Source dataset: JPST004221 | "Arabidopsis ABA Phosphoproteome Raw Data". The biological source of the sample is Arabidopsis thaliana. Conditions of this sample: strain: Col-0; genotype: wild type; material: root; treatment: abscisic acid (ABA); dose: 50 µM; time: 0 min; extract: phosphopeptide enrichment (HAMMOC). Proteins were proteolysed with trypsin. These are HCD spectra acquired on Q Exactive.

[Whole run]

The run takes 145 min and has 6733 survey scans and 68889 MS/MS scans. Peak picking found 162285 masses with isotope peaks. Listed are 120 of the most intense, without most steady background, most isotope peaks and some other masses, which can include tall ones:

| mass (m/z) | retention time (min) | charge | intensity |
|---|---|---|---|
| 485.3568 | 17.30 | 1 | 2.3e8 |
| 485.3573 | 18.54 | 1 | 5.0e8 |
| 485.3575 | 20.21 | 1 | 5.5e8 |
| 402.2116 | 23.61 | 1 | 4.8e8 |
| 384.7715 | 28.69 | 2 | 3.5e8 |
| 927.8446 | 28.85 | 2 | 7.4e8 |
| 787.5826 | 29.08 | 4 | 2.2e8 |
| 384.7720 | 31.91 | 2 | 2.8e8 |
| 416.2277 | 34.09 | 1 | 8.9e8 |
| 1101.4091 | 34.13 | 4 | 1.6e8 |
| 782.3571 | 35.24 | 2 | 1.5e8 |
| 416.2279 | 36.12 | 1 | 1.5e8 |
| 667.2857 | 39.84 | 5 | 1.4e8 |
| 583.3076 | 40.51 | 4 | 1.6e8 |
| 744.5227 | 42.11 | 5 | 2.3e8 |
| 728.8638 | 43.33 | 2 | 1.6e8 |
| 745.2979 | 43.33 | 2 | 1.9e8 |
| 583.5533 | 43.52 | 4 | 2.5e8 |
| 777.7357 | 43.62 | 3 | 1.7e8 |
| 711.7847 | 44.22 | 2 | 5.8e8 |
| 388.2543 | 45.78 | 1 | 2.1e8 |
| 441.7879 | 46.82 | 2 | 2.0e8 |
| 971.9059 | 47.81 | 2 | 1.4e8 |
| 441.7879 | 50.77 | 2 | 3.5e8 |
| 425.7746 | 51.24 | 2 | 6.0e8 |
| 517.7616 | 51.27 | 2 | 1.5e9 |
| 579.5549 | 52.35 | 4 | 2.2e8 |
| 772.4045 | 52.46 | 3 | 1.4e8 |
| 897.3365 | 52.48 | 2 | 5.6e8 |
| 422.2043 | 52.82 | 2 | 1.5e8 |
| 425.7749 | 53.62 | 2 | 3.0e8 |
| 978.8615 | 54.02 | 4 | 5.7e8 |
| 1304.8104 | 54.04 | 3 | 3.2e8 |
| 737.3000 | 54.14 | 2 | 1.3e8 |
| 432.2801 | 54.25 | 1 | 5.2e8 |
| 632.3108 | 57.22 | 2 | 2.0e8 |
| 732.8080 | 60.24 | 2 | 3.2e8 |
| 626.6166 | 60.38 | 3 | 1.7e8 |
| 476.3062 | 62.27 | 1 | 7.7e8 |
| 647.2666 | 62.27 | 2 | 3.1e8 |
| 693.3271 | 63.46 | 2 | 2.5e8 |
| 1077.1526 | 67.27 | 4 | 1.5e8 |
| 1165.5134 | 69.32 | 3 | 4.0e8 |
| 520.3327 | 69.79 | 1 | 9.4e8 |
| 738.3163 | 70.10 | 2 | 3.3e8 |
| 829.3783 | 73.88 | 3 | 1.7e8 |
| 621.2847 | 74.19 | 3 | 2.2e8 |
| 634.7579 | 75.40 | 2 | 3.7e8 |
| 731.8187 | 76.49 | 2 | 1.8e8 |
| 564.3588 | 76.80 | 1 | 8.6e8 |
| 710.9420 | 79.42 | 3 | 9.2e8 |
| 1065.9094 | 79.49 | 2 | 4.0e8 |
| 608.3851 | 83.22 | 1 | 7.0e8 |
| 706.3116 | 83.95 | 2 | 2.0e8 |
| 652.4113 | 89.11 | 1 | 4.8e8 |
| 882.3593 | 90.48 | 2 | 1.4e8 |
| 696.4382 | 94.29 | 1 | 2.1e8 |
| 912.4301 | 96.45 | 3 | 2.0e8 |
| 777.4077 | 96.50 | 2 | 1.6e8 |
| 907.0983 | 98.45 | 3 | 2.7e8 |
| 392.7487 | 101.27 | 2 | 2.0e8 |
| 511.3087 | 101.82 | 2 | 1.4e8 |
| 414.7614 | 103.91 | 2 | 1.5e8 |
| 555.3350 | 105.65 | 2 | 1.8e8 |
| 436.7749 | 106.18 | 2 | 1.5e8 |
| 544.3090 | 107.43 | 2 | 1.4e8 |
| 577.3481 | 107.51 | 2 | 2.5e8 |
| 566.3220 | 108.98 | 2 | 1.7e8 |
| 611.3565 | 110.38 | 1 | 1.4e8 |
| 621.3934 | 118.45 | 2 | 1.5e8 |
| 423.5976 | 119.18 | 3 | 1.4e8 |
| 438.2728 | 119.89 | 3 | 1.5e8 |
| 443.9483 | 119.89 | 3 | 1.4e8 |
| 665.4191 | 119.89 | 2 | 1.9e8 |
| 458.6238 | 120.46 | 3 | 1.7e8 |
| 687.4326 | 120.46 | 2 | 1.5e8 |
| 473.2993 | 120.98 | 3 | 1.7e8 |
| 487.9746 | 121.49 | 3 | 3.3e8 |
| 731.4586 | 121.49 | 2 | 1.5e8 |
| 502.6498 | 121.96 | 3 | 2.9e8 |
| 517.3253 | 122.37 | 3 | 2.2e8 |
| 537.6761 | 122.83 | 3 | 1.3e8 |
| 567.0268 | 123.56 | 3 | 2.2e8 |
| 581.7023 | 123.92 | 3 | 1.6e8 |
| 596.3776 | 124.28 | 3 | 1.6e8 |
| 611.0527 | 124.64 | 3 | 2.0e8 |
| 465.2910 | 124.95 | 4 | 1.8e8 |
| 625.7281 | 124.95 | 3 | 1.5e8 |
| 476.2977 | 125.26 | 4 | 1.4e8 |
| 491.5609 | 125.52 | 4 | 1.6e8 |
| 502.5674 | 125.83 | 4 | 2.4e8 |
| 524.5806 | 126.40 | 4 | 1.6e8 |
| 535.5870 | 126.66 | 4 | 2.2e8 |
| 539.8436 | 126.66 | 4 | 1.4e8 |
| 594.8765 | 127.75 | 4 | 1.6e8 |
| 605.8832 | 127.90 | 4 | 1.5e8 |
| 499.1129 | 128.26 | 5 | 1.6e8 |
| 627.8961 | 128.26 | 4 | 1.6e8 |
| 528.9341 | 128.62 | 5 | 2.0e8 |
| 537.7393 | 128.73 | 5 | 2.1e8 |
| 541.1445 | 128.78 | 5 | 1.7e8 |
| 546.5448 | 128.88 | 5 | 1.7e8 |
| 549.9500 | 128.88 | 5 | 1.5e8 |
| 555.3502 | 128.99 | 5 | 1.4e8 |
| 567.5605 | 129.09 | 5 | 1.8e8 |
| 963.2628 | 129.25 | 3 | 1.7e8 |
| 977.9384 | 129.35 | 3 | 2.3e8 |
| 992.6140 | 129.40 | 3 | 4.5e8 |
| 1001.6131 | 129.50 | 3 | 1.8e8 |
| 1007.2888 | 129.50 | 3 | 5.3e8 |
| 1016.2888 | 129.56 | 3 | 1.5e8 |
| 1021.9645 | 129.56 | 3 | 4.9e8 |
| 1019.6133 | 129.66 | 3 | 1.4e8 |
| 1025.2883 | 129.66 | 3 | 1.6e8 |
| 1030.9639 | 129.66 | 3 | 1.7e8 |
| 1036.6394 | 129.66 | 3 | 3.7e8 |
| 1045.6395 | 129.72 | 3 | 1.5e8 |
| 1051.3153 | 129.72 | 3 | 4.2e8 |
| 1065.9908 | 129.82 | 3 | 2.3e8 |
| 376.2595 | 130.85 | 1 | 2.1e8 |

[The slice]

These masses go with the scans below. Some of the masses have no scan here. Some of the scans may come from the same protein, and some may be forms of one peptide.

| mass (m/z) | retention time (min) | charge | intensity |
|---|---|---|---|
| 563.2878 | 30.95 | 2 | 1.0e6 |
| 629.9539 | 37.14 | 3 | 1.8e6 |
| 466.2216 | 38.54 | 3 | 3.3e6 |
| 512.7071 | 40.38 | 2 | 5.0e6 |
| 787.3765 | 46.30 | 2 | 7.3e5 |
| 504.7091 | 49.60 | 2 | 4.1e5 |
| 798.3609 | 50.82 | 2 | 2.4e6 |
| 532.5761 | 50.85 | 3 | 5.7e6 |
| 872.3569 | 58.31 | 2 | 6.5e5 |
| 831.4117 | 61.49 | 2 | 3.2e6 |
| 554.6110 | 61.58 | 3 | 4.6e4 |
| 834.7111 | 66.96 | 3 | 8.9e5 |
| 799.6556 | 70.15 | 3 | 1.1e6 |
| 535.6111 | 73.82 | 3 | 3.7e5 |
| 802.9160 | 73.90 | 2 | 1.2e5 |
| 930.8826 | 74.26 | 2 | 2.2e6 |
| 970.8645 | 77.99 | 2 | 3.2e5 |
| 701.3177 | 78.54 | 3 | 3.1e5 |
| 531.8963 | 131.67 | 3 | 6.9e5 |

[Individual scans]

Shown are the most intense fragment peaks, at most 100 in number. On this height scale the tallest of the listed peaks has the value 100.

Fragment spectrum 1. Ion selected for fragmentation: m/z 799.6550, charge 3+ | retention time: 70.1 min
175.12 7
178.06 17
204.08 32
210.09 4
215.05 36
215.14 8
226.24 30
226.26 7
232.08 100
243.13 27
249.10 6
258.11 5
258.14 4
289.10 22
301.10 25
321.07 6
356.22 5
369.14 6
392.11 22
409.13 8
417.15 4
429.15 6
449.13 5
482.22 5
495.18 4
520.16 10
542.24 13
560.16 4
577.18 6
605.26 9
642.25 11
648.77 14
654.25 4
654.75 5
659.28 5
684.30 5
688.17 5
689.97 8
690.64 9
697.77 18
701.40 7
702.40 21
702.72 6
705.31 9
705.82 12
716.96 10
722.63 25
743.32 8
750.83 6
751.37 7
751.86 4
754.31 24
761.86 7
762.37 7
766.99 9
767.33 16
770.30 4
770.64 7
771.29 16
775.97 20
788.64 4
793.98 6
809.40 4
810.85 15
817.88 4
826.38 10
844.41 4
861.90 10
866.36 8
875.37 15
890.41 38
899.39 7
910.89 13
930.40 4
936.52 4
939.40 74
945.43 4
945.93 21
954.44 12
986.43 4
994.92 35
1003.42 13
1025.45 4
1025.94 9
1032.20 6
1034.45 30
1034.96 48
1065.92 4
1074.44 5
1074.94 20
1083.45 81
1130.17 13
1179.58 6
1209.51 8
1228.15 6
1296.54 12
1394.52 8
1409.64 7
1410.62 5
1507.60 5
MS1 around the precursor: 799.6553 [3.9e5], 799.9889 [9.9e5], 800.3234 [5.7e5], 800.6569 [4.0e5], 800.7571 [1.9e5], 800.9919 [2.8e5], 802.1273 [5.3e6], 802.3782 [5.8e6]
Ion assignments:
175.12: y1 +R
495.18: y3 +C(+57.02)C(+57.02)
642.25: y4 +F
771.29: y5 +E
899.39: y6 +K
986.43: y7 +S
542.24: y8 2+ +P
654.25: y10 2+ +GS(+79.97)
1394.52: y11 +S
697.77: y11 2+
1507.60: y12 +L
754.31: y12 2+
810.85: y13 2+ +I
875.37: y14 2+ +E
910.89: y15 2+ +A
939.40: y16 2+ +G
1083.45: y18 2+ +C(+57.02)Q
722.63: y18 3+
775.97: y19 3+ +C(+57.02)
232.08: b2 +AC(+57.02)
392.11: b3 +C(+57.02)
520.16: b4 +Q
577.18: b5 +G
1003.42: b9
1209.51: y10-H3PO4
605.26: y10-H3PO4 2+
1296.54: y11-H3PO4
648.77: y11-H3PO4 2+
705.31: y12-H3PO4 2+
761.86: y13-H3PO4 2+
826.38: y14-H3PO4 2+
866.36: y14-H2O 2+
861.90: y15-H3PO4 2+
890.41: y16-H3PO4 2+
930.40: y16-H2O 2+
954.44: y17-H3PO4 2+
994.92: y17-NH3 2+
1034.45: y18-H3PO4 2+
1074.44: y18-H2O 2+
1074.94: y18-NH3 2+
560.16: b5-NH3
204.08: a2
766.99: precursor-H3PO4 3+
793.98: precursor-NH3 3+
215.14: internal EI-CO
243.13: internal EI
258.11: internal GAE
258.14: internal KE
289.10: internal C(+57.02)Q
321.07: internal C(+57.02)C(+57.02)
356.22: internal EIL
417.15: internal C(+57.02)QGA
449.13: internal C(+57.02)C(+57.02)Q
654.75: y10 2+ M+1
705.82: y12-H3PO4 2+ M+1
762.37: y13-H3PO4 2+ M+1
767.33: precursor-H3PO4 3+ M+1
1034.96: y18-H3PO4 2+ M+1
Candidate: AC(+57.02)C(+57.02)QGAEILSGS(+79.97)PSKEFC(+57.02)C(+57.02)R
How sure: almost certain, 99%
Other possibilities: none found
Protein: Glutathione gamma-glutamylcysteinyltransferase 1 (PCS1, Q9S7Z3)

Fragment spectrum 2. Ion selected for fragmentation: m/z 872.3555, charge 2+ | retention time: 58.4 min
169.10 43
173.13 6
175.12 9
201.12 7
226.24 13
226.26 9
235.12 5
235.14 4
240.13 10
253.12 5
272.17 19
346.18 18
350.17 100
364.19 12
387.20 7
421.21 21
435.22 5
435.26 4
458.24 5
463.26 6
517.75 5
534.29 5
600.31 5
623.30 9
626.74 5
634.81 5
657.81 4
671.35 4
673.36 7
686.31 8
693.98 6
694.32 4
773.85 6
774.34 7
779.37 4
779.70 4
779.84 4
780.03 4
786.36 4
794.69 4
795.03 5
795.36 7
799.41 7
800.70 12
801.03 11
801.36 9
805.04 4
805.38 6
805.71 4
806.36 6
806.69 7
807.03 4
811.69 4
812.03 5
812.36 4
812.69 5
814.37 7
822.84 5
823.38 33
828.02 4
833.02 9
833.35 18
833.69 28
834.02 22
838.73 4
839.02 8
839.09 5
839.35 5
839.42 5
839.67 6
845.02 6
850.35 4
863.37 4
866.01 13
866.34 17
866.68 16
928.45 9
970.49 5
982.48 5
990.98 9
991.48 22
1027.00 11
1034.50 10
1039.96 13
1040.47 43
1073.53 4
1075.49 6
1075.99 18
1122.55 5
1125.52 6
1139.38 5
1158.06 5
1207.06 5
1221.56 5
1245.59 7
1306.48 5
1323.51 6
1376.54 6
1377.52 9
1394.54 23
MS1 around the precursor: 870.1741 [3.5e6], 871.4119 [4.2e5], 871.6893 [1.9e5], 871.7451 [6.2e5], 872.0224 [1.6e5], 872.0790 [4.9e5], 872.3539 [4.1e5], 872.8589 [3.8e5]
Ion assignments:
253.12: y2 +AY
350.17: y3 +P
421.21: y4 +A
1221.56: y11
1139.38: b9
626.74: b10 2+ +L
1323.51: b11 +A
1394.54: b12 +A
1306.48: b11-NH3
1376.54: b12-H2O
1377.52: b12-NH3
240.13: internal AAP
Candidate: C(+47.98)QENKEEDDLAAPAY
How sure: less likely, 30%
Other possibilities: none found
Protein: Glutathione gamma-glutamylcysteinyltransferase 1 (PCS1, Q9S7Z3), if the peptide is right

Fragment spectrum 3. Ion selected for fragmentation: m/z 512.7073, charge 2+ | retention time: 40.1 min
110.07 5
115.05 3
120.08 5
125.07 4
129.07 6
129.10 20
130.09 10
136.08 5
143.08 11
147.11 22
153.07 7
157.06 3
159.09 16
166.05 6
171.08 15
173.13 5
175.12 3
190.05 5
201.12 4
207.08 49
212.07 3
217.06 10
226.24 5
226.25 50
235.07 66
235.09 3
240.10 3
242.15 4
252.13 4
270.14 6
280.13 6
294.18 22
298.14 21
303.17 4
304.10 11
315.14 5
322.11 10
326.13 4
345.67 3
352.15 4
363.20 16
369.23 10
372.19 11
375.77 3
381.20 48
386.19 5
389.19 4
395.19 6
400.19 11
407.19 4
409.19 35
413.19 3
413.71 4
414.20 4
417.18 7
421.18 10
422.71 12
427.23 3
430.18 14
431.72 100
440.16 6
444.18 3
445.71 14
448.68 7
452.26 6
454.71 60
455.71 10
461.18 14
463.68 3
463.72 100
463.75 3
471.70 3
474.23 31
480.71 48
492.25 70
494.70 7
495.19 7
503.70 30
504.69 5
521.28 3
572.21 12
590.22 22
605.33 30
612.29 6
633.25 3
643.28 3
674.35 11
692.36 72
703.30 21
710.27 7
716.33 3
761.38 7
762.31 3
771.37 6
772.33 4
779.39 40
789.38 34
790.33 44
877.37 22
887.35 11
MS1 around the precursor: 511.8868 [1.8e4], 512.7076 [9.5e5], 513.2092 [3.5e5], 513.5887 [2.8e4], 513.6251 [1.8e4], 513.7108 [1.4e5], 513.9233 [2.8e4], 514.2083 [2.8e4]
Ion assignments:
147.11: y1 +K
294.18: y2 +F
461.18: y3 +S(+79.97)
590.22: y4 +E
703.30: y5 +I
352.15: y5 2+
790.33: y6 +S
877.37: y7 +S
235.07: b2 +M(+15.99)S
322.11: b3 +S
129.10: y1-H2O
130.09: y1-NH3
363.20: y3-H3PO4
492.25: y4-H3PO4
572.21: y4-H2O
605.33: y5-H3PO4
303.17: y5-H3PO4 2+
692.36: y6-H3PO4
772.33: y6-H2O
779.39: y7-H3PO4
430.18: y7-H2O 2+
171.08: b2-CH4SO
217.06: b2-H2O
304.10: b3-H2O
417.18: b4-H2O
633.25: b6-H3PO4
207.08: a2
463.72: precursor-H3PO4 2+
480.71: precursor-CH4SO 2+
503.70: precursor-H2O 2+
173.13: internal SI-CO
201.12: internal SI
120.08: imm(F)
Candidate: M(+15.99)SSIES(+79.97)FK
How sure: almost certain, 99%
Other possibilities: none found
Protein: ABC transporter B family member 4 (ABCB4, O80725)

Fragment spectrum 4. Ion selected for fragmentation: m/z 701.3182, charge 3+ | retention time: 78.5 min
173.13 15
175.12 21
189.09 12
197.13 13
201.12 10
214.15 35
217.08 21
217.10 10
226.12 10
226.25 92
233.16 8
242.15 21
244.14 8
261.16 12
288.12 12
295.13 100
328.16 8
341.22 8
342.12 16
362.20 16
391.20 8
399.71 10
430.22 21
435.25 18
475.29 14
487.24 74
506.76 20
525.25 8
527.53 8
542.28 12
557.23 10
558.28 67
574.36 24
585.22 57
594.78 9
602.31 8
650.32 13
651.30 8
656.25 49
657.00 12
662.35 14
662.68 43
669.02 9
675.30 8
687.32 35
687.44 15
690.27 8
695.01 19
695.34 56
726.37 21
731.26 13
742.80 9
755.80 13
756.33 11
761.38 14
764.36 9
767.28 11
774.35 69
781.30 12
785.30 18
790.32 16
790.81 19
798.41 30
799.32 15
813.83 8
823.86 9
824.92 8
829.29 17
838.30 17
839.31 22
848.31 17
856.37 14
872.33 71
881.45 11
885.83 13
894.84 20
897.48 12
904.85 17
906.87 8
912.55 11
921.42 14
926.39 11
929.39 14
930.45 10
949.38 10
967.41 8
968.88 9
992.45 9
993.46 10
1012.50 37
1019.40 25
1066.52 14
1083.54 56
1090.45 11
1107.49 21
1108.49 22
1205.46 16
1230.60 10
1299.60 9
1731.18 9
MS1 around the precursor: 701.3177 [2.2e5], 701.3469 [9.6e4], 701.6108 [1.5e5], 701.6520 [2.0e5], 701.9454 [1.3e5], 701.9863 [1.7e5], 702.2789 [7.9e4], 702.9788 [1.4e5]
Ion assignments:
175.12: y1 +R
342.12: y2 +S(+79.97)
585.22: y4 +GW
656.25: y5 +A
785.30: y6 +E
872.33: y7 +S
1019.40: y8 +F
1205.46: y10 +DA
798.41: b7
399.71: b7 2+
897.48: b8 +V
1012.50: b9 +D
506.76: b9 2+
1083.54: b10 +A
542.28: b10 2+
1230.60: b11 +F
244.14: y2-H3PO4
430.22: y3-H3PO4
487.24: y4-H3PO4
558.28: y5-H3PO4
687.32: y6-H3PO4
767.28: y6-H2O
774.35: y7-H3PO4
921.42: y8-H3PO4
992.45: y9-H3PO4
1107.49: y10-H3PO4
391.20: b7-NH3 2+
1066.52: b10-NH3
650.32: b12-H2O 2+
189.09: internal SE-CO
217.08: internal SE
288.12: internal SEA
328.16: internal NNV
993.46: y9-H3PO4 M+1
1108.49: y10-H3PO4 M+1
Candidate: LKVDNNNVDAFSEAGWS(+79.97)R
How sure: almost certain, 99%
Other possibilities: none found
Protein: Uncharacterized TPR repeat-containing protein At2g32450 (At2g32450, Q8S8L9)

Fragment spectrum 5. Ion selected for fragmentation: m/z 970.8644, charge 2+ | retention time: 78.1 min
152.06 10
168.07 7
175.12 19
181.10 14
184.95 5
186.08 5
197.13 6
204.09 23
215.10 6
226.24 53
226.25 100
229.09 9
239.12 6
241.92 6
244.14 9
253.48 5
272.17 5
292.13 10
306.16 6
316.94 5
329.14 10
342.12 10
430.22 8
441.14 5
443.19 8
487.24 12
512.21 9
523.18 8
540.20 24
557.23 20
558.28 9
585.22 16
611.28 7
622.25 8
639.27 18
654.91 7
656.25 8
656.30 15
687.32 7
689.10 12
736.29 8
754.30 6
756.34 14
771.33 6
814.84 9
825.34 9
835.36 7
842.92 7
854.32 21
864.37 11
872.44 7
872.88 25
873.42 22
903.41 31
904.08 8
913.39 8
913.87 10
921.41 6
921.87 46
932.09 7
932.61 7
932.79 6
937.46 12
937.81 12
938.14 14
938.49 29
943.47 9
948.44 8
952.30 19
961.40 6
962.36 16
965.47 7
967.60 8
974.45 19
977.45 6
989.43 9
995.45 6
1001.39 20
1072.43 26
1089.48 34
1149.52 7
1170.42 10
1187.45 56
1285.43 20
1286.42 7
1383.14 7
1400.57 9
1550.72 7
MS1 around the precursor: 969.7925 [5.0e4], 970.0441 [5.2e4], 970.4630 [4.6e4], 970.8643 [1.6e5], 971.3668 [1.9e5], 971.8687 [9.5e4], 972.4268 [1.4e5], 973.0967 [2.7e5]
Relative to scan 4, the neutral mass is about 161.22 Da lighter. Shared peaks include scan 4's y1, y2, y4 and y5.
Ion assignments:
175.12: y1 +R
342.12: y2 +S(+79.97)
585.22: y4 +GW
656.25: y5 +A
952.30: y7 +S(+79.97)E
1285.43: y10 +DAF
215.10: b2 +VD
329.14: b3 +N
443.19: b4 +N
557.23: b5 +N
656.30: b6 +V
771.33: b7 +D
989.43: b9 +AF
244.14: y2-H3PO4
430.22: y3-H3PO4
487.24: y4-H3PO4
558.28: y5-H3PO4
687.32: y6-H3PO4
854.32: y7-H3PO4
1001.39: y8-H3PO4
1072.43: y9-H3PO4
1187.45: y10-H3PO4
1400.57: y12-H3PO4
814.84: y14-H3PO4 2+
540.20: b5-NH3
639.27: b6-NH3
754.30: b7-NH3
825.34: b8-NH3
921.87: precursor-H3PO4 2+
229.09: internal NN
Candidate: VDNNNVDAFS(+79.97)EAGWS(+79.97)R
How sure: almost certain, 99%
Other possibilities: none found
Protein: Uncharacterized TPR repeat-containing protein At2g32450 (At2g32450, Q8S8L9)

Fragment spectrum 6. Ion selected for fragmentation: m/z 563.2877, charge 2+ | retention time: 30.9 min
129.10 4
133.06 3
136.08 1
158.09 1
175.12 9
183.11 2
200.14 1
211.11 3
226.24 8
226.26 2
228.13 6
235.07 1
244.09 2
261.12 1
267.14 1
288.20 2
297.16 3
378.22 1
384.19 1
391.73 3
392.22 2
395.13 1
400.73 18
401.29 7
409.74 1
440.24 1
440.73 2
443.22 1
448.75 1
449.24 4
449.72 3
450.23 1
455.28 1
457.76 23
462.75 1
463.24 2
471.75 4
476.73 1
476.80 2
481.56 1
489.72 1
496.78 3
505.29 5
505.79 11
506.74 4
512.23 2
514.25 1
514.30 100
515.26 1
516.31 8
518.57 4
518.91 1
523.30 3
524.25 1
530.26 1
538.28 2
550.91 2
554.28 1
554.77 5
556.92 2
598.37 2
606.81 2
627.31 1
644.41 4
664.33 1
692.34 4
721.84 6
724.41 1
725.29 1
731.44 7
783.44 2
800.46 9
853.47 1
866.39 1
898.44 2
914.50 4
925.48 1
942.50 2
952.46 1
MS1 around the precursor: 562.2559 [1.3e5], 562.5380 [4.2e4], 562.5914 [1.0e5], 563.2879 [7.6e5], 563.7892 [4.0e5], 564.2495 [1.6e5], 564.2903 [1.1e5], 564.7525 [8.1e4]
Ion assignments:
175.12: y1 +R
288.20: y2 +I
401.29: y3 +L
516.31: y4 +D
644.41: y5 +K
731.44: y6 +S
898.44: y7 +S(+79.97)
449.72: y7 2+
506.74: y8 2+ +N
228.13: b2 +LN
395.13: b3 +S(+79.97)
725.29: b6 +SKD
158.09: y1-NH3
800.46: y7-H3PO4
400.73: y7-H3PO4 2+
914.50: y8-H3PO4
457.76: y8-H3PO4 2+
211.11: b2-NH3
297.16: b3-H3PO4
384.19: b4-H3PO4
627.31: b6-H3PO4
853.47: b8-H3PO4
200.14: a2
514.30: precursor-H3PO4 2+
554.28: precursor-H2O 2+
554.77: precursor-NH3 2+
Candidate: LNS(+79.97)SKDLIR
How sure: almost certain, 99%
Other possibilities: none found
Protein: Serine/threonine-protein kinase VPS15 (VPS15, Q9M0E5)

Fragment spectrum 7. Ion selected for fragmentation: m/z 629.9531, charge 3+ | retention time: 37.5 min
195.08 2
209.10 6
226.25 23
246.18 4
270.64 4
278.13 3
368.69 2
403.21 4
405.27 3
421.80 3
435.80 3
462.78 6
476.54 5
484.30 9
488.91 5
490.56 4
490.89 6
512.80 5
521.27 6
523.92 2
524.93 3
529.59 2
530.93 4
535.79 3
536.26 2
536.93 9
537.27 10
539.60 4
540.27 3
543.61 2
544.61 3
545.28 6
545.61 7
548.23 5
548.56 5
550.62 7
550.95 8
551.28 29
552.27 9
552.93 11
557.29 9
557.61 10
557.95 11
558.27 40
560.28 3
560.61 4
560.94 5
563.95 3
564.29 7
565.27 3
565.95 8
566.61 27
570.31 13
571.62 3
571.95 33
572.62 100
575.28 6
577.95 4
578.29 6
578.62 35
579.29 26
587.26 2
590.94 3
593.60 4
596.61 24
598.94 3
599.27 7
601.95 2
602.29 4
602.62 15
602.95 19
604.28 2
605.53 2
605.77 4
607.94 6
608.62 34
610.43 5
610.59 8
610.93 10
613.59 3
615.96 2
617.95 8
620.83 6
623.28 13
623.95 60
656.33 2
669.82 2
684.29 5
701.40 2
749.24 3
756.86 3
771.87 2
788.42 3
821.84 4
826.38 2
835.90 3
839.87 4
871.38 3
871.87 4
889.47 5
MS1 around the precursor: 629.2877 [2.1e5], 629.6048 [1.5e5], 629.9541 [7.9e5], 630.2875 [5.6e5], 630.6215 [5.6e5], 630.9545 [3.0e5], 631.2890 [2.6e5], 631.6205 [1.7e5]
Ion assignments: no ion series assigned
Candidate: unidentified

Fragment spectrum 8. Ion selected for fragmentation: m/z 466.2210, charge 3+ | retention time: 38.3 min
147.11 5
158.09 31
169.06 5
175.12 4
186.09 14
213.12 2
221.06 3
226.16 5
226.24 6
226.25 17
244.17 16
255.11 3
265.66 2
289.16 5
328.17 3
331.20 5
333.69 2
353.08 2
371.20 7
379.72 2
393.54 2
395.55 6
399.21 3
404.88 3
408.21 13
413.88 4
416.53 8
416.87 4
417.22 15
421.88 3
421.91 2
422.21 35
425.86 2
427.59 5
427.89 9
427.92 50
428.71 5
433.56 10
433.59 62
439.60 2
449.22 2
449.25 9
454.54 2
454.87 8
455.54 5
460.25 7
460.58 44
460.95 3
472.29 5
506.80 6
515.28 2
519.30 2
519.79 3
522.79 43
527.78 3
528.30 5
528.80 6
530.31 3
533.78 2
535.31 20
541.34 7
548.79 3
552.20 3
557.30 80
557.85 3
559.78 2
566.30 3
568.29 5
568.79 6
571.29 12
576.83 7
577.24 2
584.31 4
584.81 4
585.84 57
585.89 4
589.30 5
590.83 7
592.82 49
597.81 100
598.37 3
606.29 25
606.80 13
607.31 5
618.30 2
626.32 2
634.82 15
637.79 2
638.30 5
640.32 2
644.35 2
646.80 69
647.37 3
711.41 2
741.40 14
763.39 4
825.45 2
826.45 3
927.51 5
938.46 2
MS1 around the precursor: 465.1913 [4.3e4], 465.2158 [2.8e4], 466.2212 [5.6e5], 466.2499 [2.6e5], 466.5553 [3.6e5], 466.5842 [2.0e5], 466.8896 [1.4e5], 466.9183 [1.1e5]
Ion assignments:
175.12: y1 +R
289.16: y2 +N
417.22: y3 +Q
530.31: y4 +I
265.66: y4 2+
644.35: y5 +N
741.40: y6 +P
371.20: y6 2+
449.25: y7 2+ +R
522.79: y8 2+ +F
606.29: y9 2+ +S(+79.97)
186.09: b2 +NA
353.08: b3 +S(+79.97)
399.21: y3-H2O
557.30: y9-H3PO4 2+
592.82: y10-H3PO4 2+
169.06: b2-NH3
255.11: b3-H3PO4
328.17: b6-H3PO4 2+
158.09: a2
433.56: precursor-H3PO4 3+
515.28: internal FRPN
Candidate: NAS(+79.97)FRPNIQNR
How sure: almost certain, 99%
Other possibilities: none found
Protein: Neurofilament heavy protein (At1g70100, F4I3X3)

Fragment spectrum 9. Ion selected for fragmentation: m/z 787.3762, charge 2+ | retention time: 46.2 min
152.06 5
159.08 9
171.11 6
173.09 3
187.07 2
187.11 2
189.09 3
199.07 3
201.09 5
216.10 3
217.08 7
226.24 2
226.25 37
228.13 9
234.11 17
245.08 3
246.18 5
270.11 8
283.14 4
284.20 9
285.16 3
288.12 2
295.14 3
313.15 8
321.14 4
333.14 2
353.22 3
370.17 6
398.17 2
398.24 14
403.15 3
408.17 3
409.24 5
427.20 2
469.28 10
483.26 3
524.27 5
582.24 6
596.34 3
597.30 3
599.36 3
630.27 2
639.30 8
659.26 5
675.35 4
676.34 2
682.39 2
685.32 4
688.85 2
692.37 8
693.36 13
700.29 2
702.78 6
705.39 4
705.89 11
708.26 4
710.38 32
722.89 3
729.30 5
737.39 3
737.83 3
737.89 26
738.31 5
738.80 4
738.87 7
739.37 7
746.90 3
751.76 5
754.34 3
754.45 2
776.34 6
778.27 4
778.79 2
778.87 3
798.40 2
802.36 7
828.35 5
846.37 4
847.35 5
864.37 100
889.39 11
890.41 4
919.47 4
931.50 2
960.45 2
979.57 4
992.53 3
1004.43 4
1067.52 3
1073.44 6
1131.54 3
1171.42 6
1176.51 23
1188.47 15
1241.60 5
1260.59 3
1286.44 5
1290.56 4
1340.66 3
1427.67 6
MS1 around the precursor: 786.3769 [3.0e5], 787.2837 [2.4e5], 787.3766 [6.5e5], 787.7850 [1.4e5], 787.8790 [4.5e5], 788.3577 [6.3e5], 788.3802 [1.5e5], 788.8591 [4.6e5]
Ion assignments:
333.14: y3 +GEQ
776.34: y7
1131.54: y10 +NQI
1260.59: y11 +E
201.09: b2 +AE
685.32: b6
798.40: b7 +I
1241.60: b11
1427.67: b13 +GE
173.09: a2
778.87: precursor-NH3 2+
Candidate: AEIENQIKDAEGEQ
How sure: highly likely, 90%
Other possibilities: none found
Protein: Uncharacterized protein (At1g56660, A0A384KN78)

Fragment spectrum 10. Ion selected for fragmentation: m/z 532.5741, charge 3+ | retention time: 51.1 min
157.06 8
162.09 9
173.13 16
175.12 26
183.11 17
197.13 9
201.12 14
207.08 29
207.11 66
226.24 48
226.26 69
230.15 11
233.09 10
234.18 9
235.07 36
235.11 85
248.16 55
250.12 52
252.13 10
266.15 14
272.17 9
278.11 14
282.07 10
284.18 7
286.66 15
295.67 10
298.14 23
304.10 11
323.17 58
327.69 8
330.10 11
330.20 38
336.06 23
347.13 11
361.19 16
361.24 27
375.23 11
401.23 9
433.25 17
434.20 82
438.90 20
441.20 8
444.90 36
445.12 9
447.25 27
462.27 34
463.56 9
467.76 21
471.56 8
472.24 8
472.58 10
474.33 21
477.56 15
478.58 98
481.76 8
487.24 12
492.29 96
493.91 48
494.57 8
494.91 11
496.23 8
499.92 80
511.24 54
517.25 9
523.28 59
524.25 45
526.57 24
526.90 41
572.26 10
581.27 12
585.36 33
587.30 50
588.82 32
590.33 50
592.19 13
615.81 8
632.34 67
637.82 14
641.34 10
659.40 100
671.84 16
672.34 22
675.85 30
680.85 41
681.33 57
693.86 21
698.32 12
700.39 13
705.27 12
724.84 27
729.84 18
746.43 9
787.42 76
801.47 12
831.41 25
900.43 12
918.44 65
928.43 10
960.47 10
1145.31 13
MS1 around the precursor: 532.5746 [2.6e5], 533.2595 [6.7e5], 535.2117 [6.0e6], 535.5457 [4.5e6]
Ion assignments:
175.12: y1 +R
375.23: y3 +SL
462.27: y4 +S
590.33: y5 +Q
295.67: y5 2+
433.25: y7 2+ +FK
581.27: y9 2+ +ES(+79.97)
637.82: y10 2+ +I
681.33: y11 2+ +S
724.84: y12 2+ +S
235.07: b2 +M(+15.99)S
286.66: y5-H2O 2+
467.76: y8-H3PO4 2+
572.26: y9-H2O 2+
588.82: y10-H3PO4 2+
632.34: y11-H3PO4 2+
675.85: y12-H3PO4 2+
304.10: b3-H2O
207.08: a2
499.92: precursor-H3PO4 3+
511.24: precursor-CH4SO 3+
526.57: precursor-H2O 3+
526.90: precursor-NH3 3+
Candidate: M(+15.99)SSIES(+79.97)FKQSSLR
How sure: almost certain, 99%
Other possibilities: none found
Protein: ABC transporter B family member 4 (ABCB4, O80725)

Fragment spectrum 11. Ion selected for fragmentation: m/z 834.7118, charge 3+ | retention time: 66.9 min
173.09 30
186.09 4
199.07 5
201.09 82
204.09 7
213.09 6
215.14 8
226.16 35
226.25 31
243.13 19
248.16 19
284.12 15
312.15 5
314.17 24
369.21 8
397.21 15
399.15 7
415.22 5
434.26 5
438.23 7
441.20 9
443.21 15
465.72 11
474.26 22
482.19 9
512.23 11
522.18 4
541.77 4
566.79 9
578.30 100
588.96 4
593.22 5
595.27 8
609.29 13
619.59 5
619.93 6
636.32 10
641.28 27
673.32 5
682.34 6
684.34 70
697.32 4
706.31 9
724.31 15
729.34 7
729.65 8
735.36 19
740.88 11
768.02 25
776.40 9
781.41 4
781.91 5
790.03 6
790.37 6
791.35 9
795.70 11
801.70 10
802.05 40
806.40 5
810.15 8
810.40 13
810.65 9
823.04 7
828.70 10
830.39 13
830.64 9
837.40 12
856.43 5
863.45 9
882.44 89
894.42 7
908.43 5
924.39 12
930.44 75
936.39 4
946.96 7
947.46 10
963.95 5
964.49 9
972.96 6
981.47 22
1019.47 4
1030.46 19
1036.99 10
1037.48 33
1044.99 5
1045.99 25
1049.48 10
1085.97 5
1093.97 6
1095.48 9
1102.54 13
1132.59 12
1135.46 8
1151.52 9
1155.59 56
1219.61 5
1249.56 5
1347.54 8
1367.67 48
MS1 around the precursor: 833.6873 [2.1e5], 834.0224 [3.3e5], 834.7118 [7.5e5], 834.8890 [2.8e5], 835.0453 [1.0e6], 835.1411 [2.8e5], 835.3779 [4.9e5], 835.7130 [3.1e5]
Ion assignments:
248.16: y2 +TK
474.26: y4 +PE
930.44: y8
465.72: y8 2+
1155.59: y10 +PK
578.30: y10 2+
1367.67: y12 +PD
684.34: y12 2+
740.88: y13 2+ +I
776.40: y14 2+ +A
882.44: y16 2+ +PD
946.96: y17 2+ +E
1030.46: y18 2+ +S(+79.97)
1151.52: y20 2+ +LE
768.02: y20 3+
201.09: b2 +AE
314.17: b3 +L
443.21: b4 +E
1135.46: b10
1347.54: b12 +PD
981.47: y18-H3PO4 2+
1045.99: y19-H3PO4 2+
1085.97: y19-H2O 2+
1102.54: y20-H3PO4 2+
512.23: b5-H3PO4
641.28: b6-H3PO4
924.39: b9-H3PO4
1037.48: b10-H3PO4
1249.56: b12-H3PO4
173.09: a2
415.22: a4
802.05: precursor-H3PO4 3+
828.70: precursor-H2O 3+
213.09: internal PD
215.14: internal EL-CO
226.16: internal PK
243.13: internal EL
284.12: internal PDA
397.21: internal PDAI
438.23: internal PDPK
609.29: internal PDAIPD
682.34: internal PKPETE
947.46: y17 2+ M+1
Candidate: AELES(+79.97)EPDAIPDPKPETEPETK
How sure: almost certain, 99%
Other possibilities: none found
Protein: Probable protein phosphatase 2C 76 (At5g53140, Q94AT1)

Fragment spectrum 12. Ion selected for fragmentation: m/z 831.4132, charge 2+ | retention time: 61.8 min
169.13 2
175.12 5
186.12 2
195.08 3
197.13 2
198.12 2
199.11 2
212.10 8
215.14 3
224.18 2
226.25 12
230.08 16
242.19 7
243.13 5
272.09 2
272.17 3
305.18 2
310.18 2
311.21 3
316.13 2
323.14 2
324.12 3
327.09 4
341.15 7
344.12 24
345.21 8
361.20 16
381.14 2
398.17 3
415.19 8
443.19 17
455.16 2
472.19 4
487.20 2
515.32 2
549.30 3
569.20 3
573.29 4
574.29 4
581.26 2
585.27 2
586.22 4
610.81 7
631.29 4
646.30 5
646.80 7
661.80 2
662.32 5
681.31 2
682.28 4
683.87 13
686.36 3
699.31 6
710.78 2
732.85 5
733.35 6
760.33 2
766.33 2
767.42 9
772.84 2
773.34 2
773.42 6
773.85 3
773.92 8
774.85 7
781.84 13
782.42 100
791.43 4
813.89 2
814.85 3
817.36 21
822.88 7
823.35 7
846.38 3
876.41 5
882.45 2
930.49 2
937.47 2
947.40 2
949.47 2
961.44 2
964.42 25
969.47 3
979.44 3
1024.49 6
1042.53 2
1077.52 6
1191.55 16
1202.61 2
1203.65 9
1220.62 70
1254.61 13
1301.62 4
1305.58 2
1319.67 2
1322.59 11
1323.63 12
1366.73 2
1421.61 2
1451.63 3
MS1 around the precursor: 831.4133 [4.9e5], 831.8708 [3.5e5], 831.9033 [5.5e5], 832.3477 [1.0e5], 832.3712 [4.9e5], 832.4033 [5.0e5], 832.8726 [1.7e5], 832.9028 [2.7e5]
Ion assignments:
345.21: y3 +PTK
515.32: y5 +GI
773.42: y8 +SGN
230.08: b2 +DN
344.12: b3 +N
443.19: b4 +V
1202.61: y12-NH3
327.09: b3-NH3
316.13: a3
415.19: a4
Candidate: DNNVPVSYSGNGIPTK
How sure: highly likely, 90%
Other possibilities: none found
Protein: Uncharacterized TPR repeat-containing protein At2g32450 (At2g32450, Q8S8L9)
Probable co-eluting peptide: NPEMNLFGENNNNR/2 at m/z 831.87, with y1 175.12, b2 212.10, b3 341.15, b4 472.19, y5 631.29, b6 699.31, y6 760.33, y7 817.36, b7 846.38, y8 964.42, y10 1191.55, y11 1322.59, y12 1451.63

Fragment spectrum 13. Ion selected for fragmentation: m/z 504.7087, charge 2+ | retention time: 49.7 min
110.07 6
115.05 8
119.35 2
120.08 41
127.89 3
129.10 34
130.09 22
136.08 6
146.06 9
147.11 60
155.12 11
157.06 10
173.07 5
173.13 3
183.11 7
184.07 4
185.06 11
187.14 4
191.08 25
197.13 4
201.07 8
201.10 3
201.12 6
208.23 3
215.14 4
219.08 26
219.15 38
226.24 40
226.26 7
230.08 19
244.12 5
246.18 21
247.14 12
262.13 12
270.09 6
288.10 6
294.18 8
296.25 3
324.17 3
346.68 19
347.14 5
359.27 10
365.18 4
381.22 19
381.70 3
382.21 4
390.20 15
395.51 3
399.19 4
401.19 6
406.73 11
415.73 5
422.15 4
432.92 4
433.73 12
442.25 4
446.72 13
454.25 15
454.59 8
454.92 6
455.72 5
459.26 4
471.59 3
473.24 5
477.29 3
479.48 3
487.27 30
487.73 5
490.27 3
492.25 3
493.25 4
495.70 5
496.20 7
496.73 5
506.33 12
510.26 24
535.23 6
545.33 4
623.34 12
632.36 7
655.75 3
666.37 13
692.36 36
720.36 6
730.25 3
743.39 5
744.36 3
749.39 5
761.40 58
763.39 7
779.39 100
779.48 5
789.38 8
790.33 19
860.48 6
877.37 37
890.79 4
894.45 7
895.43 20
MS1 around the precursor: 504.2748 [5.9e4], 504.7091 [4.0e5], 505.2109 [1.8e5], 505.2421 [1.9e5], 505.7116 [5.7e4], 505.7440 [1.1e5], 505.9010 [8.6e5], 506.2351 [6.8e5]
Relative to scan 3, the neutral mass is about 16.00 Da lighter. Shared peaks include scan 3's y1, y2, y6 and y7. Shifted by that mass: that scan's b2 to 219.08.
Ion assignments:
147.11: y1 +K
294.18: y2 +F
381.22: y3 +S
510.26: y4 +E
623.34: y5 +I
790.33: y6 +S(+79.97)
877.37: y7 +S
219.08: b2 +MS
129.10: y1-H2O
130.09: y1-NH3
492.25: y4-H2O
692.36: y6-H3PO4
346.68: y6-H3PO4 2+
779.39: y7-H3PO4
390.20: y7-H3PO4 2+
201.07: b2-H2O
288.10: b3-H3PO4
401.19: b4-H3PO4
191.08: a2
455.72: precursor-H3PO4 2+
495.70: precursor-H2O 2+
120.08: imm(F)
496.20: precursor-H2O 2+ M+1
Candidate: MSS(+79.97)IESFK
How sure: almost certain, 99%
Other possibilities: none found
Protein: ABC transporter B family member 4 (ABCB4, O80725)

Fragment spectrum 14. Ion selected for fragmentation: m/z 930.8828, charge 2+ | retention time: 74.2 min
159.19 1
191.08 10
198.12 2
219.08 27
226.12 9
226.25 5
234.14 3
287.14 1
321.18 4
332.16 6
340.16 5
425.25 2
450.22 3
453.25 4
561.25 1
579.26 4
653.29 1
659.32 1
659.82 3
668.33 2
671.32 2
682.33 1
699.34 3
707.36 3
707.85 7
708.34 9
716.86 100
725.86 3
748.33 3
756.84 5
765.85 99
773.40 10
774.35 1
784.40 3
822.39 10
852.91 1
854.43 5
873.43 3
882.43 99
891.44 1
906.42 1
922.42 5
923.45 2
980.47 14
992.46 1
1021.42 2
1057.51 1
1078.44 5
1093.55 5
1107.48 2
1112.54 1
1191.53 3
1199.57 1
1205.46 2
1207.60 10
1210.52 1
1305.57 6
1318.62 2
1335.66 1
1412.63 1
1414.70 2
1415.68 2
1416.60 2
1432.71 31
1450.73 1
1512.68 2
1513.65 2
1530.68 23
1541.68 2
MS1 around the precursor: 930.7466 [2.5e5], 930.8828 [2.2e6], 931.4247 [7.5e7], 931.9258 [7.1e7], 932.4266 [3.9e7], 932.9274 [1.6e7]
Ion assignments:
1205.46: y10
774.35: y7-H3PO4
992.46: y9-H3PO4
1107.48: y10-H3PO4
Candidate: VDNNNVDAFSEAGWS(+79.97)R
How sure: about even, 40%
Other possibilities: VDNNNVDAFS(+79.97)EAGWSR - less likely, 20%
The doubt is over which residue is modified.
Protein: Uncharacterized TPR repeat-containing protein At2g32450 (At2g32450, Q8S8L9), if the peptide is right

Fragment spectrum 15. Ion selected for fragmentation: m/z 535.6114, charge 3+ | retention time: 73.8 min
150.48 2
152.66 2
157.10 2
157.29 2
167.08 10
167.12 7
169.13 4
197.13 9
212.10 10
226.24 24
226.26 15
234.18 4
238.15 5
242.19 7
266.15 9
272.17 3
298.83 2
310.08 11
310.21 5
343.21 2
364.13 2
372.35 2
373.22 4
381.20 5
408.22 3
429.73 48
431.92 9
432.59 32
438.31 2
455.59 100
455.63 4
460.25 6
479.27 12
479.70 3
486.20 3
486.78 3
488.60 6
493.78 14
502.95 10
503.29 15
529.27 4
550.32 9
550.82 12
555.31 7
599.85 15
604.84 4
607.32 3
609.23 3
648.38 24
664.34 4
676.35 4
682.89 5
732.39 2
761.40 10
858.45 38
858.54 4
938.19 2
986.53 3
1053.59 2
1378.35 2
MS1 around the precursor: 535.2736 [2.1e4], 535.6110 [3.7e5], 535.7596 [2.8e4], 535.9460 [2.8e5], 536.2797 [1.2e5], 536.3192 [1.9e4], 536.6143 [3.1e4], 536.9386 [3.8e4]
Ion assignments:
272.17: y2 +PR
373.22: y3 +T
460.25: y4 +S
607.32: y5 +F
664.34: y6 +G
761.40: y7 +P
381.20: y7 2+
858.45: y8 +P
429.73: y8 2+
493.78: y9 2+ +K
550.32: y10 2+ +L
599.85: y11 2+ +V
648.38: y12 2+ +P
432.59: y12 3+
310.08: b3 +AAS(+79.97)
682.89: y13-H3PO4 2+
212.10: b3-H3PO4
408.22: b5-H3PO4
502.95: precursor-H3PO4 3+
310.21: internal PVL
364.13: internal S(+79.97)PV
438.31: internal PVLK
503.29: precursor-H3PO4 3+ M+1
550.82: y10 2+ M+1
Candidate: AAS(+79.97)PVLKPPGFSTPR
How sure: almost certain, 99%
Other possibilities: none found
Protein: Neurofilament heavy protein (At1g70100, F4I3X3)

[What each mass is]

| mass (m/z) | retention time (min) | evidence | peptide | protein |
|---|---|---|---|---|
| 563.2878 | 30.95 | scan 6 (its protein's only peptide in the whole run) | LNS(+79.97)SKDLIR | VPS15 (rests on one peptide) |
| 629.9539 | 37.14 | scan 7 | unknown | - |
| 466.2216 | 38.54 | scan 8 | NAS(+79.97)FRPNIQNR | Neurofilament heavy protein (F4I3X3) |
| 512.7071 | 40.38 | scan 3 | M(+15.99)SSIES(+79.97)FK | ABCB4 |
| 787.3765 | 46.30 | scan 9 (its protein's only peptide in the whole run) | AEIENQIKDAEGEQ | Uncharacterized protein (A0A384KN78) (rests on one peptide) |
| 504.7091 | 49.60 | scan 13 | MSS(+79.97)IESFK | ABCB4 |
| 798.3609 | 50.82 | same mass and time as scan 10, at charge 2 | M(+15.99)SSIES(+79.97)FKQSSLR | ABCB4 |
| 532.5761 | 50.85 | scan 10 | M(+15.99)SSIES(+79.97)FKQSSLR | ABCB4 |
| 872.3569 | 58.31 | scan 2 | C(+47.98)QENKEEDDLAAPAY (only a guess) | PCS1, if the peptide is right |
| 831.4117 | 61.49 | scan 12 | DNNVPVSYSGNGIPTK | At2g32450 |
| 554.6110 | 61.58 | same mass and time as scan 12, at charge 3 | DNNVPVSYSGNGIPTK | At2g32450 |
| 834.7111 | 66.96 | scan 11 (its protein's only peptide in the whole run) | AELES(+79.97)EPDAIPDPKPETEPETK | At5g53140 (rests on one peptide) |
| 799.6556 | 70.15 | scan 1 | AC(+57.02)C(+57.02)QGAEILSGS(+79.97)PSKEFC(+57.02)C(+57.02)R | PCS1 |
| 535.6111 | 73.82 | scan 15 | AAS(+79.97)PVLKPPGFSTPR | Neurofilament heavy protein (F4I3X3) |
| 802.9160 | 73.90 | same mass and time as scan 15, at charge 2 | AAS(+79.97)PVLKPPGFSTPR | Neurofilament heavy protein (F4I3X3) |
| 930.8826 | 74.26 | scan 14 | VDNNNVDAFSEAGWS(+79.97)R (only a guess) | At2g32450, if the peptide is right |
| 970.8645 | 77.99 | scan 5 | VDNNNVDAFS(+79.97)EAGWS(+79.97)R | At2g32450 |
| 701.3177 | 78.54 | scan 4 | LKVDNNNVDAFSEAGWS(+79.97)R | At2g32450 |
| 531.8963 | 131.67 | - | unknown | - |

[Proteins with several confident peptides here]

- Scans 3, 10 and 13: 2 peptides of ABC transporter B family member 4 (ABCB4, O80725). These scans cover residues 637-649 of its 1286 residues.
- Scans 4, 5 and 12: 3 peptides of Uncharacterized TPR repeat-containing protein At2g32450 (At2g32450, Q8S8L9). These scans cover residues 166-183 and 554-569 of its 802 residues. Scan 14 may belong here too.
- Scans 8 and 15: 2 peptides of Neurofilament heavy protein (At1g70100, F4I3X3). These scans cover residues 97-107 and 287-301 of its 504 residues.